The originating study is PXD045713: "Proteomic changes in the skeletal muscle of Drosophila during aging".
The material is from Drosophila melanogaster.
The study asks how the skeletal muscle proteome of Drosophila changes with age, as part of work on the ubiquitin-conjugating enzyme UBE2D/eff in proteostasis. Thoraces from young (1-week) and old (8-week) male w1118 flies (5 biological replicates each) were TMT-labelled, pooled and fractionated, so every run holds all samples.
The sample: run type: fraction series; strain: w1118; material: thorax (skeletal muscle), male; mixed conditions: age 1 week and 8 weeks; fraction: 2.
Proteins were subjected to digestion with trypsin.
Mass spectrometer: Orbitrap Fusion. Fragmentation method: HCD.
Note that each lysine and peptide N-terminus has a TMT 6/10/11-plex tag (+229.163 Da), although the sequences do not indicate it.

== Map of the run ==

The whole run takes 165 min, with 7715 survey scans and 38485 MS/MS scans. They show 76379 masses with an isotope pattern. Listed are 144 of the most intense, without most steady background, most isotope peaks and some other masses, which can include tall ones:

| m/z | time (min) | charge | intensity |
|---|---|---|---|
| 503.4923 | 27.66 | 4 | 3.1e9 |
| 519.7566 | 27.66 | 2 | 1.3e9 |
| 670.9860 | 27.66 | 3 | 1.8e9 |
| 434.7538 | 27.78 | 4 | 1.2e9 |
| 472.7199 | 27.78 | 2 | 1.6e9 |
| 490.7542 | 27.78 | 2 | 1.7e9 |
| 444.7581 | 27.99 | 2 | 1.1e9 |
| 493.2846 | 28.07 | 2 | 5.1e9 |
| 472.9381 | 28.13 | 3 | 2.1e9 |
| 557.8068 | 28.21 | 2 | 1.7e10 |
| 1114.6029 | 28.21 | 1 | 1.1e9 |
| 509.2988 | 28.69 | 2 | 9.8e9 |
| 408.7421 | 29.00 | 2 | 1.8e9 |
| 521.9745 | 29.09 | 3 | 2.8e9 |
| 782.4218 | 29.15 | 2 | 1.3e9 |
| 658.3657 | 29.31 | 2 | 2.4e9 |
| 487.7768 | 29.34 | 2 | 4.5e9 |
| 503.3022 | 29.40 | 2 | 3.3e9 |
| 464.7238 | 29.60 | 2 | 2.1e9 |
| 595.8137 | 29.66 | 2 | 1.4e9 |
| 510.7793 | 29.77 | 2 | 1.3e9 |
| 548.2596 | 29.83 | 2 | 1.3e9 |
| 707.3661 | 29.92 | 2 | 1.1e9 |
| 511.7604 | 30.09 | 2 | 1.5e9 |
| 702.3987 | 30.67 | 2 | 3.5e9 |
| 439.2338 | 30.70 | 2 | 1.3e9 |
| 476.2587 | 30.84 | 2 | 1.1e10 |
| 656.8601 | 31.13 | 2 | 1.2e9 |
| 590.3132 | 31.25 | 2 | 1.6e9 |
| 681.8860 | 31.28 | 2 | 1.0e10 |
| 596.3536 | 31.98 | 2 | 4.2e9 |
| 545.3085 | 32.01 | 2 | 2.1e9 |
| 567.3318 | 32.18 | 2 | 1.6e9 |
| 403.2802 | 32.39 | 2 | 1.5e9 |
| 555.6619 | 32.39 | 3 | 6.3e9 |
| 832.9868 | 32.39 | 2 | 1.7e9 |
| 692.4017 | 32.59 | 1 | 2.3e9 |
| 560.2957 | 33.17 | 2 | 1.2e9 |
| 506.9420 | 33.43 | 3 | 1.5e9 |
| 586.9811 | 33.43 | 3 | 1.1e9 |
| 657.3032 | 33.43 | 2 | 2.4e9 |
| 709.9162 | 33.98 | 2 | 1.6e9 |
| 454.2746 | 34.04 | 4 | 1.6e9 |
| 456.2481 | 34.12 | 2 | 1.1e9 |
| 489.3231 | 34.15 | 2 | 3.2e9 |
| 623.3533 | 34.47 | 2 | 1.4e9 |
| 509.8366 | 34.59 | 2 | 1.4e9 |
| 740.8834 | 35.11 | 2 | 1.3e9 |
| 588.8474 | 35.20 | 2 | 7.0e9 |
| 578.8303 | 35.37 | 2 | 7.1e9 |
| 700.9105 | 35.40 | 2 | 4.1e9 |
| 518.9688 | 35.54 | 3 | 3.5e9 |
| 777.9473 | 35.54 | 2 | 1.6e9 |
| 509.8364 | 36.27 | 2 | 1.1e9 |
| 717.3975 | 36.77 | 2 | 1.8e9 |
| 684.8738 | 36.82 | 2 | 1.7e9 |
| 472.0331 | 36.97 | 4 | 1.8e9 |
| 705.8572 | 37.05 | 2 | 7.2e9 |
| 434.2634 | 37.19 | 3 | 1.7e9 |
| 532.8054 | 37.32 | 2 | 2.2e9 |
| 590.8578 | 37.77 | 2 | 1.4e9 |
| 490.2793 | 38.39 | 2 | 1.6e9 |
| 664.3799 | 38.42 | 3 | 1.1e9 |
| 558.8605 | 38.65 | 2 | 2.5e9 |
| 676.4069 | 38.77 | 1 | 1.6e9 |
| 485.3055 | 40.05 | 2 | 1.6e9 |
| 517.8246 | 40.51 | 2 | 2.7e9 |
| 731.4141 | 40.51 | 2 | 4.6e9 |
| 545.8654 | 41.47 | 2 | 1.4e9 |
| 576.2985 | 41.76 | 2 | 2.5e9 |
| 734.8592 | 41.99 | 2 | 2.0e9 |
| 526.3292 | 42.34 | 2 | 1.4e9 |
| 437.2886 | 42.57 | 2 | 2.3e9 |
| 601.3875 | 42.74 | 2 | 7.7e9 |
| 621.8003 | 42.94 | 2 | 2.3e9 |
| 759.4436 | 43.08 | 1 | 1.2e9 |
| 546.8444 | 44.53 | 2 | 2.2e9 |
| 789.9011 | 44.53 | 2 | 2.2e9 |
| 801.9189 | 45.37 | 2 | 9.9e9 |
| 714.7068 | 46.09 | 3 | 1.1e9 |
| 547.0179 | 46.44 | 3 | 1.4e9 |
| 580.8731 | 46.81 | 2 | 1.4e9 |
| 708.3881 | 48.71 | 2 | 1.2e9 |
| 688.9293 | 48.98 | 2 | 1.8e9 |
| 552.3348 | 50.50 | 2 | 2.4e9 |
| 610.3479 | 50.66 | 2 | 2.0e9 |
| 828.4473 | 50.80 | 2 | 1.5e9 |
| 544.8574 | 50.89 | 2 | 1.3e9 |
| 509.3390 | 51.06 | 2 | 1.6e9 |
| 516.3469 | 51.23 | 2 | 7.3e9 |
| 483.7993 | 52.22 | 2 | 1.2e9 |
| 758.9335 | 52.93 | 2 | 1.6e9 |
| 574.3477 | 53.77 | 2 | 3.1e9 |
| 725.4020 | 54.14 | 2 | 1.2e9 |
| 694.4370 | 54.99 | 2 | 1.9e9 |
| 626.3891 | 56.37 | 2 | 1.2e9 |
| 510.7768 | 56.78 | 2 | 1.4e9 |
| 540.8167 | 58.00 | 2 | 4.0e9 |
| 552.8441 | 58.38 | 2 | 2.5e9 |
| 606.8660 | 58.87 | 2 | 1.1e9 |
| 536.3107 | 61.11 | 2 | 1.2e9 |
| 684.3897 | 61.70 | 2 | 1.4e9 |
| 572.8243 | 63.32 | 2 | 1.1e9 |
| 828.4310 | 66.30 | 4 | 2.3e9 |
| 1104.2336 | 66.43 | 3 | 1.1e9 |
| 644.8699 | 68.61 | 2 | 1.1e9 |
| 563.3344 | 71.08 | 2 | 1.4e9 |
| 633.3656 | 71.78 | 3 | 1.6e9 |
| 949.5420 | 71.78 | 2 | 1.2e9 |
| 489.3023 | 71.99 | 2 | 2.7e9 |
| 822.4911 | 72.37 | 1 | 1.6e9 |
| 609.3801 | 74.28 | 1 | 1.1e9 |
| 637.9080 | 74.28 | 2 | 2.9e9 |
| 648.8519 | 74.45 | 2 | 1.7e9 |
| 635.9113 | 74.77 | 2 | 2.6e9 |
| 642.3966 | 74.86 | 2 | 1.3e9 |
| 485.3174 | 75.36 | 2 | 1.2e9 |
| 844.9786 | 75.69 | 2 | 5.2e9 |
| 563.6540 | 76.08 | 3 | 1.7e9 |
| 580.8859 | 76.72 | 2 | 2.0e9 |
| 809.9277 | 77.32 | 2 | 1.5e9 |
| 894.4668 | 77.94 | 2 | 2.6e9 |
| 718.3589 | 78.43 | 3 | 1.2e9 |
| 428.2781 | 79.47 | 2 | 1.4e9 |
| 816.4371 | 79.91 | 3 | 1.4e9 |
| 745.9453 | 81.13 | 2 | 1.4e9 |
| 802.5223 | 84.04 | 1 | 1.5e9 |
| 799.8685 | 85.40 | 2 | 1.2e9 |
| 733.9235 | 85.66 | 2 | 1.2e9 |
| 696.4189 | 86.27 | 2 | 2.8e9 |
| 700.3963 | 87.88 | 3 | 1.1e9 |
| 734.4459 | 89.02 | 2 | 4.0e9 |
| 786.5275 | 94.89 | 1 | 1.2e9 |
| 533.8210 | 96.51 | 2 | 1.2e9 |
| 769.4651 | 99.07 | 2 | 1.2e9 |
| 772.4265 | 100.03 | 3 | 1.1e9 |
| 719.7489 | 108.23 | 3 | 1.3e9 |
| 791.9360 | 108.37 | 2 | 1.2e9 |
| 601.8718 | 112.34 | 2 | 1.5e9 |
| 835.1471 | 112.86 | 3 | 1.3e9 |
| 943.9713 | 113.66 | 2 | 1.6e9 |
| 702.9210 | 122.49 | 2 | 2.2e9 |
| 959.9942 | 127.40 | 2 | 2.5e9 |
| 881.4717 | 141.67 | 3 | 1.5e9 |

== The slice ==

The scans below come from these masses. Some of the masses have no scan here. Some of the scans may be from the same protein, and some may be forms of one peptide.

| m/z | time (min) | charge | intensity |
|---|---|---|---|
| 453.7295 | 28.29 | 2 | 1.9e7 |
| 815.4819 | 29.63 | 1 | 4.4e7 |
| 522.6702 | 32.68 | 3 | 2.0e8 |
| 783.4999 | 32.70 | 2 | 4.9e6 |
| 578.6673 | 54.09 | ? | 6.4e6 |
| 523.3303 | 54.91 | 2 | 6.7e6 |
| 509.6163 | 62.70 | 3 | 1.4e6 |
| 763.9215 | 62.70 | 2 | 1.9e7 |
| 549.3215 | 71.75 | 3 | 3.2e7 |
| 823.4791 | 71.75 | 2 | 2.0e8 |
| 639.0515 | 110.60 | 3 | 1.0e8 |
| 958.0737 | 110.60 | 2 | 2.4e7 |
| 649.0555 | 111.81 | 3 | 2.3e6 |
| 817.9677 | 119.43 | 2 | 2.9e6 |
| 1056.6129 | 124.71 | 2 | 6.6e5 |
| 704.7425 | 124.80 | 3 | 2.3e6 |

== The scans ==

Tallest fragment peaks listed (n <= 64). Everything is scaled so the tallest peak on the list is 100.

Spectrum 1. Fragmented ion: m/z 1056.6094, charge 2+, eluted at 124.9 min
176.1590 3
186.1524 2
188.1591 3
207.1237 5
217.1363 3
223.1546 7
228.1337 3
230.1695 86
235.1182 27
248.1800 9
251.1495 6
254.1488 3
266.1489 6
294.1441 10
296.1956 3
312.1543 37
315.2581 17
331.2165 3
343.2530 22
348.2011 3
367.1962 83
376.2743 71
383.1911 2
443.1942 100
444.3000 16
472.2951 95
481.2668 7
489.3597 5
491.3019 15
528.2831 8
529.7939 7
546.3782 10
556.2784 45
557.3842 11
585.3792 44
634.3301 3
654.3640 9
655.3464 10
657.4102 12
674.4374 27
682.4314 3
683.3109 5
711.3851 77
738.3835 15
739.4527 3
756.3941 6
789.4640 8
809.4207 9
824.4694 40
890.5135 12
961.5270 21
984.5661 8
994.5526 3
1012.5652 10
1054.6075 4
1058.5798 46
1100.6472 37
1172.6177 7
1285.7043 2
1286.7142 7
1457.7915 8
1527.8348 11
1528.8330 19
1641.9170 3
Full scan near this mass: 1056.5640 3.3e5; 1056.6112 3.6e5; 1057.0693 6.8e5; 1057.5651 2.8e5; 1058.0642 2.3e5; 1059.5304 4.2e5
Peak labels:
intact tag	230.1695
a1	315.2581
b1	343.2530
y1	376.2743
a2	444.3000
b2	472.2951
y2	489.3597
y3	546.3782
a3	557.3842
b3	585.3792
y4-17	657.4102
y4	674.4374
b4	682.4314
b5	739.4527
y5	789.4640
y6	890.5135
a7	984.5661
b7-18	994.5526
b7	1012.5652
y8	1100.6472
y12	1527.8348
y12 M+1	1528.8330
Best hit: IELPGSWPLTDQGLK
Match confidence: 99%
From: Molybdenum cofactor sulfurase (mal, Q9VRA2)

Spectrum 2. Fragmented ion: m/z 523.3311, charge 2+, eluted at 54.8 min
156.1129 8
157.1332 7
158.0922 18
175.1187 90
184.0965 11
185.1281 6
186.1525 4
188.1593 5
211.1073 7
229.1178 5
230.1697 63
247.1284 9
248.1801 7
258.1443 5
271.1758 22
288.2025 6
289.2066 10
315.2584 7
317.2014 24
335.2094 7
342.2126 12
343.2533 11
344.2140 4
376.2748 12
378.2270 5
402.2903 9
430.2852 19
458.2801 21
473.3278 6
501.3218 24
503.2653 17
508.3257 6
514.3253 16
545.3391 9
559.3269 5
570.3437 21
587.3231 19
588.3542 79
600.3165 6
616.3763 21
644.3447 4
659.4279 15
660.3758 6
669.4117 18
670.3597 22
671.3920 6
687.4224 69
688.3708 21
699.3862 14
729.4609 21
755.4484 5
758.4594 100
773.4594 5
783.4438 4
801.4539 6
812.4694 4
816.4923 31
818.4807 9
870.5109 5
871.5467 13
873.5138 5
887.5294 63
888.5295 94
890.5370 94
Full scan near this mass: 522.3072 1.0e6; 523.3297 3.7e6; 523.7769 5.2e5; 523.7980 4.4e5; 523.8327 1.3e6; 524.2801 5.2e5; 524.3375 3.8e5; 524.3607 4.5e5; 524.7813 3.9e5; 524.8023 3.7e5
Peak labels:
internal LA-28	157.1332
y1-17	158.0922
y1	175.1187
internal LA	185.1281
intact tag	230.1697
internal ASV	258.1443
y2-17	271.1758
y2	288.2025
a1	289.2066
b1	317.2014
y3-17	342.2126
a2	402.2903
b2	430.2852
a3	473.3278
b3	501.3218
precursor-18(2+)	514.3253
y5	545.3391
b4-18	570.3437
b4	588.3542
y6	616.3763
a5	659.4279
b5-18	669.4117
b5	687.4224
y7	729.4609
b6	758.4594
b7	871.5467
Best hit: SLASVALR
Match confidence: 99%
From: GPI inositol-deacylase (PGAP1, Q9W495)

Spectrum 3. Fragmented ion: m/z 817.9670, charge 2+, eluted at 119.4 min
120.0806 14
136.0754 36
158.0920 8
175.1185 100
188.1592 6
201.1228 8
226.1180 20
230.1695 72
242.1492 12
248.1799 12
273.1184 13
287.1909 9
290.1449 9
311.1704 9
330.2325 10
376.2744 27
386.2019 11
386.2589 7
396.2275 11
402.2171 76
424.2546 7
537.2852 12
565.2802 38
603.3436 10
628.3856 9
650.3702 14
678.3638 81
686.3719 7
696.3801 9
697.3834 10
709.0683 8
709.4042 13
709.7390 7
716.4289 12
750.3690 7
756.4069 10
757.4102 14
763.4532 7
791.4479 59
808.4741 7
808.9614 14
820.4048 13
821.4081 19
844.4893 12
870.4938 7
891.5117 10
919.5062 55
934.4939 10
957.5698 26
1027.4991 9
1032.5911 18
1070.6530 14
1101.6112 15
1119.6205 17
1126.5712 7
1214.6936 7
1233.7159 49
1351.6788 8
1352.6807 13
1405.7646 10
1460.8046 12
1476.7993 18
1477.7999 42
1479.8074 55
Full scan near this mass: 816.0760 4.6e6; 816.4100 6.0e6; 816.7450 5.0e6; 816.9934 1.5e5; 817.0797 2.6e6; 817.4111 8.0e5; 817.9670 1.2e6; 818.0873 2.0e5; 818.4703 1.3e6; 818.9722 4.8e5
Peak labels:
immonium Y	136.0754
y1-17	158.0920
y1	175.1185
internal LS	201.1228
intact tag	230.1695
internal LQ	242.1492
y2-17	273.1184
b1	287.1909
y2	290.1449
y3-17	386.2019
b2	402.2171
a3	537.2852
b3	565.2802
y5	603.3436
a4	650.3702
b4	678.3638
y6	716.4289
a5	763.4532
b5	791.4479
precursor-18(2+)	808.9614
y7	844.4893
a6	891.5117
b6	919.5062
y8	957.5698
b7	1032.5911
y9	1070.6530
b8-18	1101.6112
b8	1119.6205
b9-18	1214.6936
y10	1233.7159
b11	1460.8046
Best hit: GDYLLQLSLLDR
Match confidence: 99%
From: MIP14068p (CheA7a-RA, C9QNX0)

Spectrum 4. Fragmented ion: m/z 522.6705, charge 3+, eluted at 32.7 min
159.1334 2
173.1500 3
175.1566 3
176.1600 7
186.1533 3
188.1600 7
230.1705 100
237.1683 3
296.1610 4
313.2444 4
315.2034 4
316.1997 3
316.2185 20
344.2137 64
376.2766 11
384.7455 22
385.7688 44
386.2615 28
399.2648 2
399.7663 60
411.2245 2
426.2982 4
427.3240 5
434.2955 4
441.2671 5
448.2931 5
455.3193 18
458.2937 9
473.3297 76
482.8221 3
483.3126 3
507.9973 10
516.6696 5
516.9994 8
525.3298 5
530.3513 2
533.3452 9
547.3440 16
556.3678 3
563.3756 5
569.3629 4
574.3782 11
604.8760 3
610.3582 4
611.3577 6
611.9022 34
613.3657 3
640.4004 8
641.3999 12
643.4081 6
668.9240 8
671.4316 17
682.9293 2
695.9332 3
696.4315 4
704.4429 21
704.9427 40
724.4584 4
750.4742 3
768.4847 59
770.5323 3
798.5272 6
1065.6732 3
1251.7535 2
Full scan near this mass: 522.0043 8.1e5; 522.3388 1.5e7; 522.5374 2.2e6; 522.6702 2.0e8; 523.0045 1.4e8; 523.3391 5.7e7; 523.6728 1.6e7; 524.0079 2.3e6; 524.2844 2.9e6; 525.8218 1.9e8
Peak labels:
intact tag	230.1705
y2(2+)	237.1683
internal PPT	296.1610
a1	316.2185
b1	344.2137
y1	376.2766
y5(2+)	384.7455
b3(2+)	399.7663
b2	441.2671
b4(2+)	448.2931
y2-18	455.3193
y2	473.3297
precursor-18(3+)	516.6696
precursor-17(3+)	516.9994
b6(2+)	547.3440
y3-18	556.3678
y6(2+)	563.3756
y3	574.3782
y7(2+)	611.9022
y4	671.4316
y5-18	750.4742
y5	768.4847
a3	770.5323
b3	798.5272
Best hit: NPKPPTPK
Match confidence: 99%
From: Tropomyosin-1, isoforms 33/34 (Tm1, P49455)

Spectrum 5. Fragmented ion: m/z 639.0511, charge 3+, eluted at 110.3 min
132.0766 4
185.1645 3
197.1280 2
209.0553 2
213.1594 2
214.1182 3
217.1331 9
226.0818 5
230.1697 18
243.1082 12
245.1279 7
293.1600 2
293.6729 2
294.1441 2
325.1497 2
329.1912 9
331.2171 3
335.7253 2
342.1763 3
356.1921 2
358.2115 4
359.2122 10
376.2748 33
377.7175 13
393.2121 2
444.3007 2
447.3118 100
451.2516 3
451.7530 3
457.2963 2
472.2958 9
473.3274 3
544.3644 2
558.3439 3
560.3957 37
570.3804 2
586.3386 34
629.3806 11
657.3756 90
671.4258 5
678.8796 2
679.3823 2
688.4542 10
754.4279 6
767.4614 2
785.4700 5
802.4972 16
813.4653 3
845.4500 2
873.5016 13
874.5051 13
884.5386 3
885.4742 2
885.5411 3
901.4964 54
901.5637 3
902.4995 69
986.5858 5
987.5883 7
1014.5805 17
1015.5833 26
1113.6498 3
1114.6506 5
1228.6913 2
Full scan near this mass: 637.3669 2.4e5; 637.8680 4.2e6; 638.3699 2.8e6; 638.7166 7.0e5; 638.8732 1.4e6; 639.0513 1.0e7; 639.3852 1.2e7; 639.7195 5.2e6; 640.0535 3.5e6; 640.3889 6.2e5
Peak labels:
internal LV-28	185.1645
internal LV	213.1594
internal VN	214.1182
internal PF-28	217.1331
intact tag	230.1697
internal NQ	243.1082
internal PF	245.1279
a1	331.2171
internal VNQ	342.1763
internal NQI	356.1921
internal PFL	358.2115
b1	359.2122
y1	376.2748
a2	444.3007
y2	447.3118
b2	472.2958
a3	558.3439
y3	560.3957
b3	586.3386
a4	629.3806
b4	657.3756
y4-17	671.4258
y4	688.4542
b5	754.4279
y5-17	785.4700
y5	802.4972
a6	873.5016
a6 M+1	874.5051
y6-17	884.5386
y6-17 M+1	885.5411
b6	901.4964
y6	901.5637
a7	986.5858
b7	1014.5805
b8	1113.6498
Best hit: ELNAPFLVNQIAK
Match confidence: 99%
From: Isoform B of Titin (sls, Q9I7U4-3) (or a close relative)

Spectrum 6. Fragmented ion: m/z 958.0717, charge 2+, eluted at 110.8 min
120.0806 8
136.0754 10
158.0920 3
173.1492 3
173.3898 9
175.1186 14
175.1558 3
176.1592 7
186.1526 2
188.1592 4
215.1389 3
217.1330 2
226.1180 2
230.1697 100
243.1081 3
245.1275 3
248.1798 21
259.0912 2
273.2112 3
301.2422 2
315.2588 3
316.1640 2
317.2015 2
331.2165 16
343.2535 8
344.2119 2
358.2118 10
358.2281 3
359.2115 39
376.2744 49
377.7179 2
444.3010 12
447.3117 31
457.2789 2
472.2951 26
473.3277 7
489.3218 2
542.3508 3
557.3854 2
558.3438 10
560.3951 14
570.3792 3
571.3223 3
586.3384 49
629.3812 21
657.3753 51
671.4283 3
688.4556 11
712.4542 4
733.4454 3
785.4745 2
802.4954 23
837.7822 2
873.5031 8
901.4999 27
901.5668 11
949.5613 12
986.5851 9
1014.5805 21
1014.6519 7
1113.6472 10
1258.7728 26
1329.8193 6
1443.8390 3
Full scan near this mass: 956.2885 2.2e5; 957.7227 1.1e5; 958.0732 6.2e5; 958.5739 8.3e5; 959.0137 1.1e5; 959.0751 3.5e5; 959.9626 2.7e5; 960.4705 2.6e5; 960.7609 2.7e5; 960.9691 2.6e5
Same neutral mass as scan 5, at another charge and at about the same time. Shared peaks include that scan's b7, b8, y1, y2, y3, y4, y5 and y6.
Peak labels:
immonium F	120.0806
internal PF-28	217.1330
intact tag	230.1697
internal NQ	243.1081
internal PF	245.1275
internal APF	316.1640
a1	331.2165
internal PFL	358.2118
b1	359.2115
y1	376.2744
a2	444.3010
y2	447.3117
internal PFLV	457.2789
b2	472.2951
a3	558.3438
y3	560.3951
internal PFLVN	571.3223
b3	586.3384
a4	629.3812
b4	657.3753
y4-17	671.4283
y4	688.4556
y5-17	785.4745
y5	802.4954
a6	873.5031
b6	901.4999
y6	901.5668
precursor-17(2+)	949.5613
a7	986.5851
b7	1014.5805
y7	1014.6519
b8	1113.6472
y9	1258.7728
y11	1443.8390
Best hit: ELNAPFLVNQIAK
Match confidence: 99%
From: Isoform B of Titin (sls, Q9I7U4-3) (or a close relative)

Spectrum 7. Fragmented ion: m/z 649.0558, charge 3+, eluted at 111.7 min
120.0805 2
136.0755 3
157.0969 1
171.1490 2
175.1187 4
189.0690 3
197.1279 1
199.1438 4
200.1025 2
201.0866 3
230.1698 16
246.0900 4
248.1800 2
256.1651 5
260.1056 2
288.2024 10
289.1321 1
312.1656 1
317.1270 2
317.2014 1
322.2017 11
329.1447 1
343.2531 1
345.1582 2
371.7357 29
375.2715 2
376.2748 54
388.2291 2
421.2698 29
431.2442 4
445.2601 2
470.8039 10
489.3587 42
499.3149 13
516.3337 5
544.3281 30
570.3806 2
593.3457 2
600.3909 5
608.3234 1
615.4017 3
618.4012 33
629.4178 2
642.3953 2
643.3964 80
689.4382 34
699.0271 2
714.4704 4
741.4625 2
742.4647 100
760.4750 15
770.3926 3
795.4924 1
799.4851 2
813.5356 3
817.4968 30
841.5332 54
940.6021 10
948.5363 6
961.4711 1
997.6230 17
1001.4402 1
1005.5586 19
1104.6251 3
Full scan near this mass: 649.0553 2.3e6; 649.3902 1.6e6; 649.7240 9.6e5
Peak labels:
internal VG	157.0969
internal VV-28	171.1490
internal GM	189.0690
internal VV	199.1438
internal GAA	200.1025
internal AE	201.0866
intact tag	230.1698
internal GMG	246.0900
internal VVG	256.1651
internal MGA	260.1056
internal GMGA	317.1270
b1	317.2014
internal GAAE	329.1447
internal VGMG	345.1582
y5-18(2+)	371.7357
y1	376.2748
b3	431.2442
y2	489.3587
a4	516.3337
b4	544.3281
y10-18(2+)	593.3457
y3-18	600.3909
a5	615.4017
y3	618.4012
b5	643.3964
y4	689.4382
a6	714.4704
b6	742.4647
y5	760.4750
y6-18	799.4851
a7	813.5356
y6	817.4968
b7	841.5332
b8	940.6021
y7	948.5363
b9	997.6230
y8	1005.5586
y9	1104.6251
Best hit: SGGIVVVVGMGAAEIK
Match confidence: 99%
From: Sorbitol dehydrogenase (Sord1, Q960H1)

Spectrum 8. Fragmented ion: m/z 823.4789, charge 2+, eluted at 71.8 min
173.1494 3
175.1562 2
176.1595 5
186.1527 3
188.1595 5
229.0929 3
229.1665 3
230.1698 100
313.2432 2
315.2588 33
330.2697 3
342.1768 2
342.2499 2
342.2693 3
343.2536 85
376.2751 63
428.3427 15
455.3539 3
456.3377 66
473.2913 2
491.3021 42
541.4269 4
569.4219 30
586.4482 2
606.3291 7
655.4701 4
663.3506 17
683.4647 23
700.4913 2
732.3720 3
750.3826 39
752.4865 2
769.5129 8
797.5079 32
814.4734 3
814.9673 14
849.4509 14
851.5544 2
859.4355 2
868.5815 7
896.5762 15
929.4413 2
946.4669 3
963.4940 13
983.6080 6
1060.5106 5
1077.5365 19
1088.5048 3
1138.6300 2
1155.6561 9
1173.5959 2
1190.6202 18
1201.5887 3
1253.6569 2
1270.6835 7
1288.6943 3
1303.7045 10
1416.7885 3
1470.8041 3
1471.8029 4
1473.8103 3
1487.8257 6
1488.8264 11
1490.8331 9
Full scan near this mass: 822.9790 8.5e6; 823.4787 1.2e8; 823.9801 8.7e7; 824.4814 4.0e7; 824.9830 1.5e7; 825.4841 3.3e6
Peak labels:
internal NN	229.0929
intact tag	230.1698
a1	315.2588
internal LNN	342.1768
b1	343.2536
y1	376.2751
a2	428.3427
b2	456.3377
y2-18	473.2913
y2	491.3021
a3	541.4269
b3	569.4219
y3	606.3291
a4	655.4701
y4	663.3506
b4	683.4647
y5-18	732.3720
y5	750.3826
a5	769.5129
b5	797.5079
precursor-18(2+)	814.4734
precursor-17(2+)	814.9673
y6	849.4509
a6	868.5815
b6	896.5762
y7-17	946.4669
y7	963.4940
b7	983.6080
y8-17	1060.5106
y8	1077.5365
b9-17	1138.6300
b9	1155.6561
y9-17	1173.5959
y9	1190.6202
b10-17	1253.6569
b10	1270.6835
y10	1303.7045
Best hit: LILNNVSGDDK
Match confidence: 99%
From: Isoform B of Titin (sls, Q9I7U4-3) (or a close relative)

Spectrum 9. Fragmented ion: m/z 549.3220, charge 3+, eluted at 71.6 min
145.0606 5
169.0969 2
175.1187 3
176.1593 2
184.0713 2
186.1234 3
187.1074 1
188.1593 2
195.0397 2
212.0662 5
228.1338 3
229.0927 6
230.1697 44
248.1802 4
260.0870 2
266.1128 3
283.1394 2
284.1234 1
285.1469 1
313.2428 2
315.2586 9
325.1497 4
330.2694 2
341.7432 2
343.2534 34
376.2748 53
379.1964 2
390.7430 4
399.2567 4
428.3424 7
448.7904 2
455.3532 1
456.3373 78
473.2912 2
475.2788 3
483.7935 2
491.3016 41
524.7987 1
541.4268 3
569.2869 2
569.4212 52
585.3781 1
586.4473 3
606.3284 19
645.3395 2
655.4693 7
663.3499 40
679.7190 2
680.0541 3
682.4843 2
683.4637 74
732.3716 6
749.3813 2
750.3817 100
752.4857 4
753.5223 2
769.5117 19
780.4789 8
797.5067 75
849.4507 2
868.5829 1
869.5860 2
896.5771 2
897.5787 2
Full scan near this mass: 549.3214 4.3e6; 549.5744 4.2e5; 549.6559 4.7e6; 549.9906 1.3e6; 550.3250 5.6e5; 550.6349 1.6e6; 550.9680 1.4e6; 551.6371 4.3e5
The same neutral mass as scan 8, at another charge and at about the same time. Shared peaks include that scan's b5, b6, y1, y2, y3, y4, y5 and y6.
Peak labels:
internal SG	145.0606
internal VS-18	169.0969
internal VS	187.1074
internal LN	228.1338
internal NN	229.0927
intact tag	230.1697
internal SGD	260.0870
a1	315.2586
b1	343.2534
y1	376.2748
a2	428.3424
b2	456.3373
y2-18	473.2912
y2	491.3016
a3	541.4268
b3	569.4212
y3	606.3284
y4-18	645.3395
a4	655.4693
y4	663.3499
b4	683.4637
y5-18	732.3716
y5	750.3817
a5	769.5117
b5-17	780.4789
b5	797.5067
y6	849.4507
a6	868.5829
a6 M+1	869.5860
b6	896.5771
Best hit: LILNNVSGDDK
Match confidence: 99%
From: Isoform B of Titin (sls, Q9I7U4-3) (or a close relative)

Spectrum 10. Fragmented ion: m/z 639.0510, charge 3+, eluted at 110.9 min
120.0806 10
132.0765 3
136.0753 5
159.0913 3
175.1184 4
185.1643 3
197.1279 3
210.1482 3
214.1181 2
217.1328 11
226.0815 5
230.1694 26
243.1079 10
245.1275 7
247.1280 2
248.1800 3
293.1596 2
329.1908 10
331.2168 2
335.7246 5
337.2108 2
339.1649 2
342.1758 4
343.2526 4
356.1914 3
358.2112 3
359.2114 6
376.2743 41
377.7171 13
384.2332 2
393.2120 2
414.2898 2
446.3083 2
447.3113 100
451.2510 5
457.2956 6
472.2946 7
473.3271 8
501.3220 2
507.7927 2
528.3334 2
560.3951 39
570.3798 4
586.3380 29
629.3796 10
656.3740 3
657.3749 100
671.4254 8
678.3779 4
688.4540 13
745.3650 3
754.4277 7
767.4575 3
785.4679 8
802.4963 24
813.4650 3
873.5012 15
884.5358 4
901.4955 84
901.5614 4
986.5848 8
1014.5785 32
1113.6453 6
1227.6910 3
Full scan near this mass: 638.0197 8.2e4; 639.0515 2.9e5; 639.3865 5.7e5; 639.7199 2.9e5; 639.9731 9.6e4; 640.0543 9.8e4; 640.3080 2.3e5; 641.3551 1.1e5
The same precursor as scan 5. Recurring here: scan 5's b7, b8, y1, y2, y3, y4, y5 and y6.
Peak labels:
immonium F	120.0806
internal VN	214.1181
internal PF-28	217.1328
intact tag	230.1694
internal NQ	243.1079
internal PF	245.1275
a1	331.2168
internal VNQ	342.1758
internal NQI	356.1914
internal PFL	358.2112
b1	359.2114
y1	376.2743
y2	447.3113
b2	472.2946
y3	560.3951
b3	586.3380
a4	629.3796
b4	657.3749
y4-17	671.4254
y4	688.4540
b5	754.4277
y5-17	785.4679
y5	802.4963
a6	873.5012
y6-17	884.5358
b6	901.4955
y6	901.5614
a7	986.5848
b7	1014.5785
b8	1113.6453
b9	1227.6910
Best hit: ELNAPFLVNQIAK
Match confidence: 99%
From: Isoform B of Titin (sls, Q9I7U4-3) (or a close relative)

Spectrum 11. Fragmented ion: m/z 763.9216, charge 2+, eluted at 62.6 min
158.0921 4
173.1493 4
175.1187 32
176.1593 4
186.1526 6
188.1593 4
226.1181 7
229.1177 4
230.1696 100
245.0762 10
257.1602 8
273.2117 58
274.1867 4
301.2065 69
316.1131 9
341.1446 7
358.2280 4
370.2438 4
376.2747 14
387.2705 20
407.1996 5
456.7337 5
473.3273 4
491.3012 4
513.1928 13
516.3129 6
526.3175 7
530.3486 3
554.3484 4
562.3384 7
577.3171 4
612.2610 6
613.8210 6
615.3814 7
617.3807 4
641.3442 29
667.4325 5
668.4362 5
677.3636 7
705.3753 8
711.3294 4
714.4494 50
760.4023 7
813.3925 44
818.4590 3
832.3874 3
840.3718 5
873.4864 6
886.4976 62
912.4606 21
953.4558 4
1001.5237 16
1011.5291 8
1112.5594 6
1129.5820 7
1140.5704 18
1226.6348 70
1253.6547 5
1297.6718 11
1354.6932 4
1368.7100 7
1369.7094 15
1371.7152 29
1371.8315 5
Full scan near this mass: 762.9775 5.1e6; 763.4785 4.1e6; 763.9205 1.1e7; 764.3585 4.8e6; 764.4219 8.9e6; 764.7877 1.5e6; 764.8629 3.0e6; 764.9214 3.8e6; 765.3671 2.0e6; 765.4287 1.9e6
Peak labels:
y1-17	158.0921
y1	175.1187
internal PQ	226.1181
internal VE	229.1177
intact tag	230.1696
y2-17	257.1602
a1	273.2117
y2	274.1867
b1	301.2065
internal PQD	341.1446
y3-17	370.2438
y3	387.2705
internal PQDGD	513.1928
y4	516.3129
b3	526.3175
internal PQDGDV	612.2610
y11(2+)	613.8210
y5	615.3814
b4	641.3442
y6	714.4494
b6	813.3925
y8	886.4976
b7	912.4606
y9	1001.5237
b8	1011.5291
y10-17	1112.5594
y10	1129.5820
b9	1140.5704
y11	1226.6348
b10	1253.6547
Best hit: APQDGDVVELVR
Match confidence: 99%
From: AT07710p (Dmel\CG7910, Q9VHW0)

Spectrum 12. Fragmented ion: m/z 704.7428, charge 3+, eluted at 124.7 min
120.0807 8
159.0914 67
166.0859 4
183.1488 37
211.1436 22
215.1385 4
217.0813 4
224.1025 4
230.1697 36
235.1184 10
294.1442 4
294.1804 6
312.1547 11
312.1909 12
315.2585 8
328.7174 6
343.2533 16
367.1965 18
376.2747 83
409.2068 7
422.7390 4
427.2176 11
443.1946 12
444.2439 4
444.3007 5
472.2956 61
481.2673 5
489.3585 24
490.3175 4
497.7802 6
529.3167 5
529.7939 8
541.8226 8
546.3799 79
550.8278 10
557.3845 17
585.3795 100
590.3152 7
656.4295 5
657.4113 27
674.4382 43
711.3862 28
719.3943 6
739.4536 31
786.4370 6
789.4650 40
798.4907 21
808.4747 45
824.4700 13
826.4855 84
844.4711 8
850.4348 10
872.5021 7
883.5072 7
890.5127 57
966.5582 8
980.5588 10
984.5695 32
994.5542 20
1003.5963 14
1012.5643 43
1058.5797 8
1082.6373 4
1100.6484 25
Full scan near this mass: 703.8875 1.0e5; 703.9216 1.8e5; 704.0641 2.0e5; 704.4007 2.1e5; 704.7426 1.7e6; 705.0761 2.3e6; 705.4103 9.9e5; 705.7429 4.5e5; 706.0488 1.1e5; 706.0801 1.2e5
Same neutral mass as scan 1, at another charge and at about the same time. Shared peaks include scan 1's b7, y1, y2, y3, y4, y5, y6 and y8.
Peak labels:
immonium W	159.0914
internal LP-28	183.1488
internal LP	211.1436
internal LT	215.1385
internal TD	217.0813
intact tag	230.1697
internal PLT-18	294.1804
internal PLT	312.1909
a1	315.2585
b1	343.2533
y1	376.2747
internal PLTD	427.2176
a2	444.3007
b2	472.2956
y2	489.3585
y8-18(2+)	541.8226
y3	546.3799
y8(2+)	550.8278
a3	557.3845
b3	585.3795
y4-18	656.4295
y4-17	657.4113
y4	674.4382
b5	739.4536
y5	789.4650
a6	798.4907
b6-18	808.4747
b6	826.4855
y6-18	872.5021
y6	890.5127
a7	984.5695
b7-18	994.5542
y7	1003.5963
b7	1012.5643
y8-18	1082.6373
y8	1100.6484
Best hit: IELPGSWPLTDQGLK
Match confidence: 99%
From: Molybdenum cofactor sulfurase (mal, Q9VRA2)

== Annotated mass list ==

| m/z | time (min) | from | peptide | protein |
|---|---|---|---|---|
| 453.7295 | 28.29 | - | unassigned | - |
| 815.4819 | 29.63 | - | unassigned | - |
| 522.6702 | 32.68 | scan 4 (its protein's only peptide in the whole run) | NPKPPTPK | Tm1 (rests on one peptide) |
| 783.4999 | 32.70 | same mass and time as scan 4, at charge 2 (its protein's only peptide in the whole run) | NPKPPTPK | Tm1 (rests on one peptide) |
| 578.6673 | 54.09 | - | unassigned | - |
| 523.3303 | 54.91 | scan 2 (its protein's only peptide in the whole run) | SLASVALR | PGAP1 (rests on one peptide) |
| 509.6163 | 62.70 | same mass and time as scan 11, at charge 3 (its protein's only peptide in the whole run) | APQDGDVVELVR | AT07710p (Q9VHW0) (rests on one peptide) |
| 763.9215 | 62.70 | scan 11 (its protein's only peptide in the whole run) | APQDGDVVELVR | AT07710p (Q9VHW0) (rests on one peptide) |
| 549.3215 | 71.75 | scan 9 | LILNNVSGDDK | sls (or a close relative) |
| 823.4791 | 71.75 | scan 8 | LILNNVSGDDK | sls (or a close relative) |
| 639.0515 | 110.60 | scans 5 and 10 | ELNAPFLVNQIAK | sls (or a close relative) |
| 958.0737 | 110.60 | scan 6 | ELNAPFLVNQIAK | sls (or a close relative) |
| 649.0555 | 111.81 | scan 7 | SGGIVVVVGMGAAEIK | Sord1 |
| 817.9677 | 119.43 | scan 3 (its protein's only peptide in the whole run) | GDYLLQLSLLDR | CheA7a-RA (rests on one peptide) |
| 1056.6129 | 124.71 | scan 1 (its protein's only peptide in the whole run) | IELPGSWPLTDQGLK | mal (rests on one peptide) |
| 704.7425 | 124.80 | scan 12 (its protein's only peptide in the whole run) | IELPGSWPLTDQGLK | mal (rests on one peptide) |

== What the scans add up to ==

- Scans 5, 6, 8, 9 and 10: 2 peptides of Isoform B of Titin (sls, Q9I7U4-3). These scans cover residues 705-715 and 1532-1544 of its 17970 residues. Each could also come from a close relative.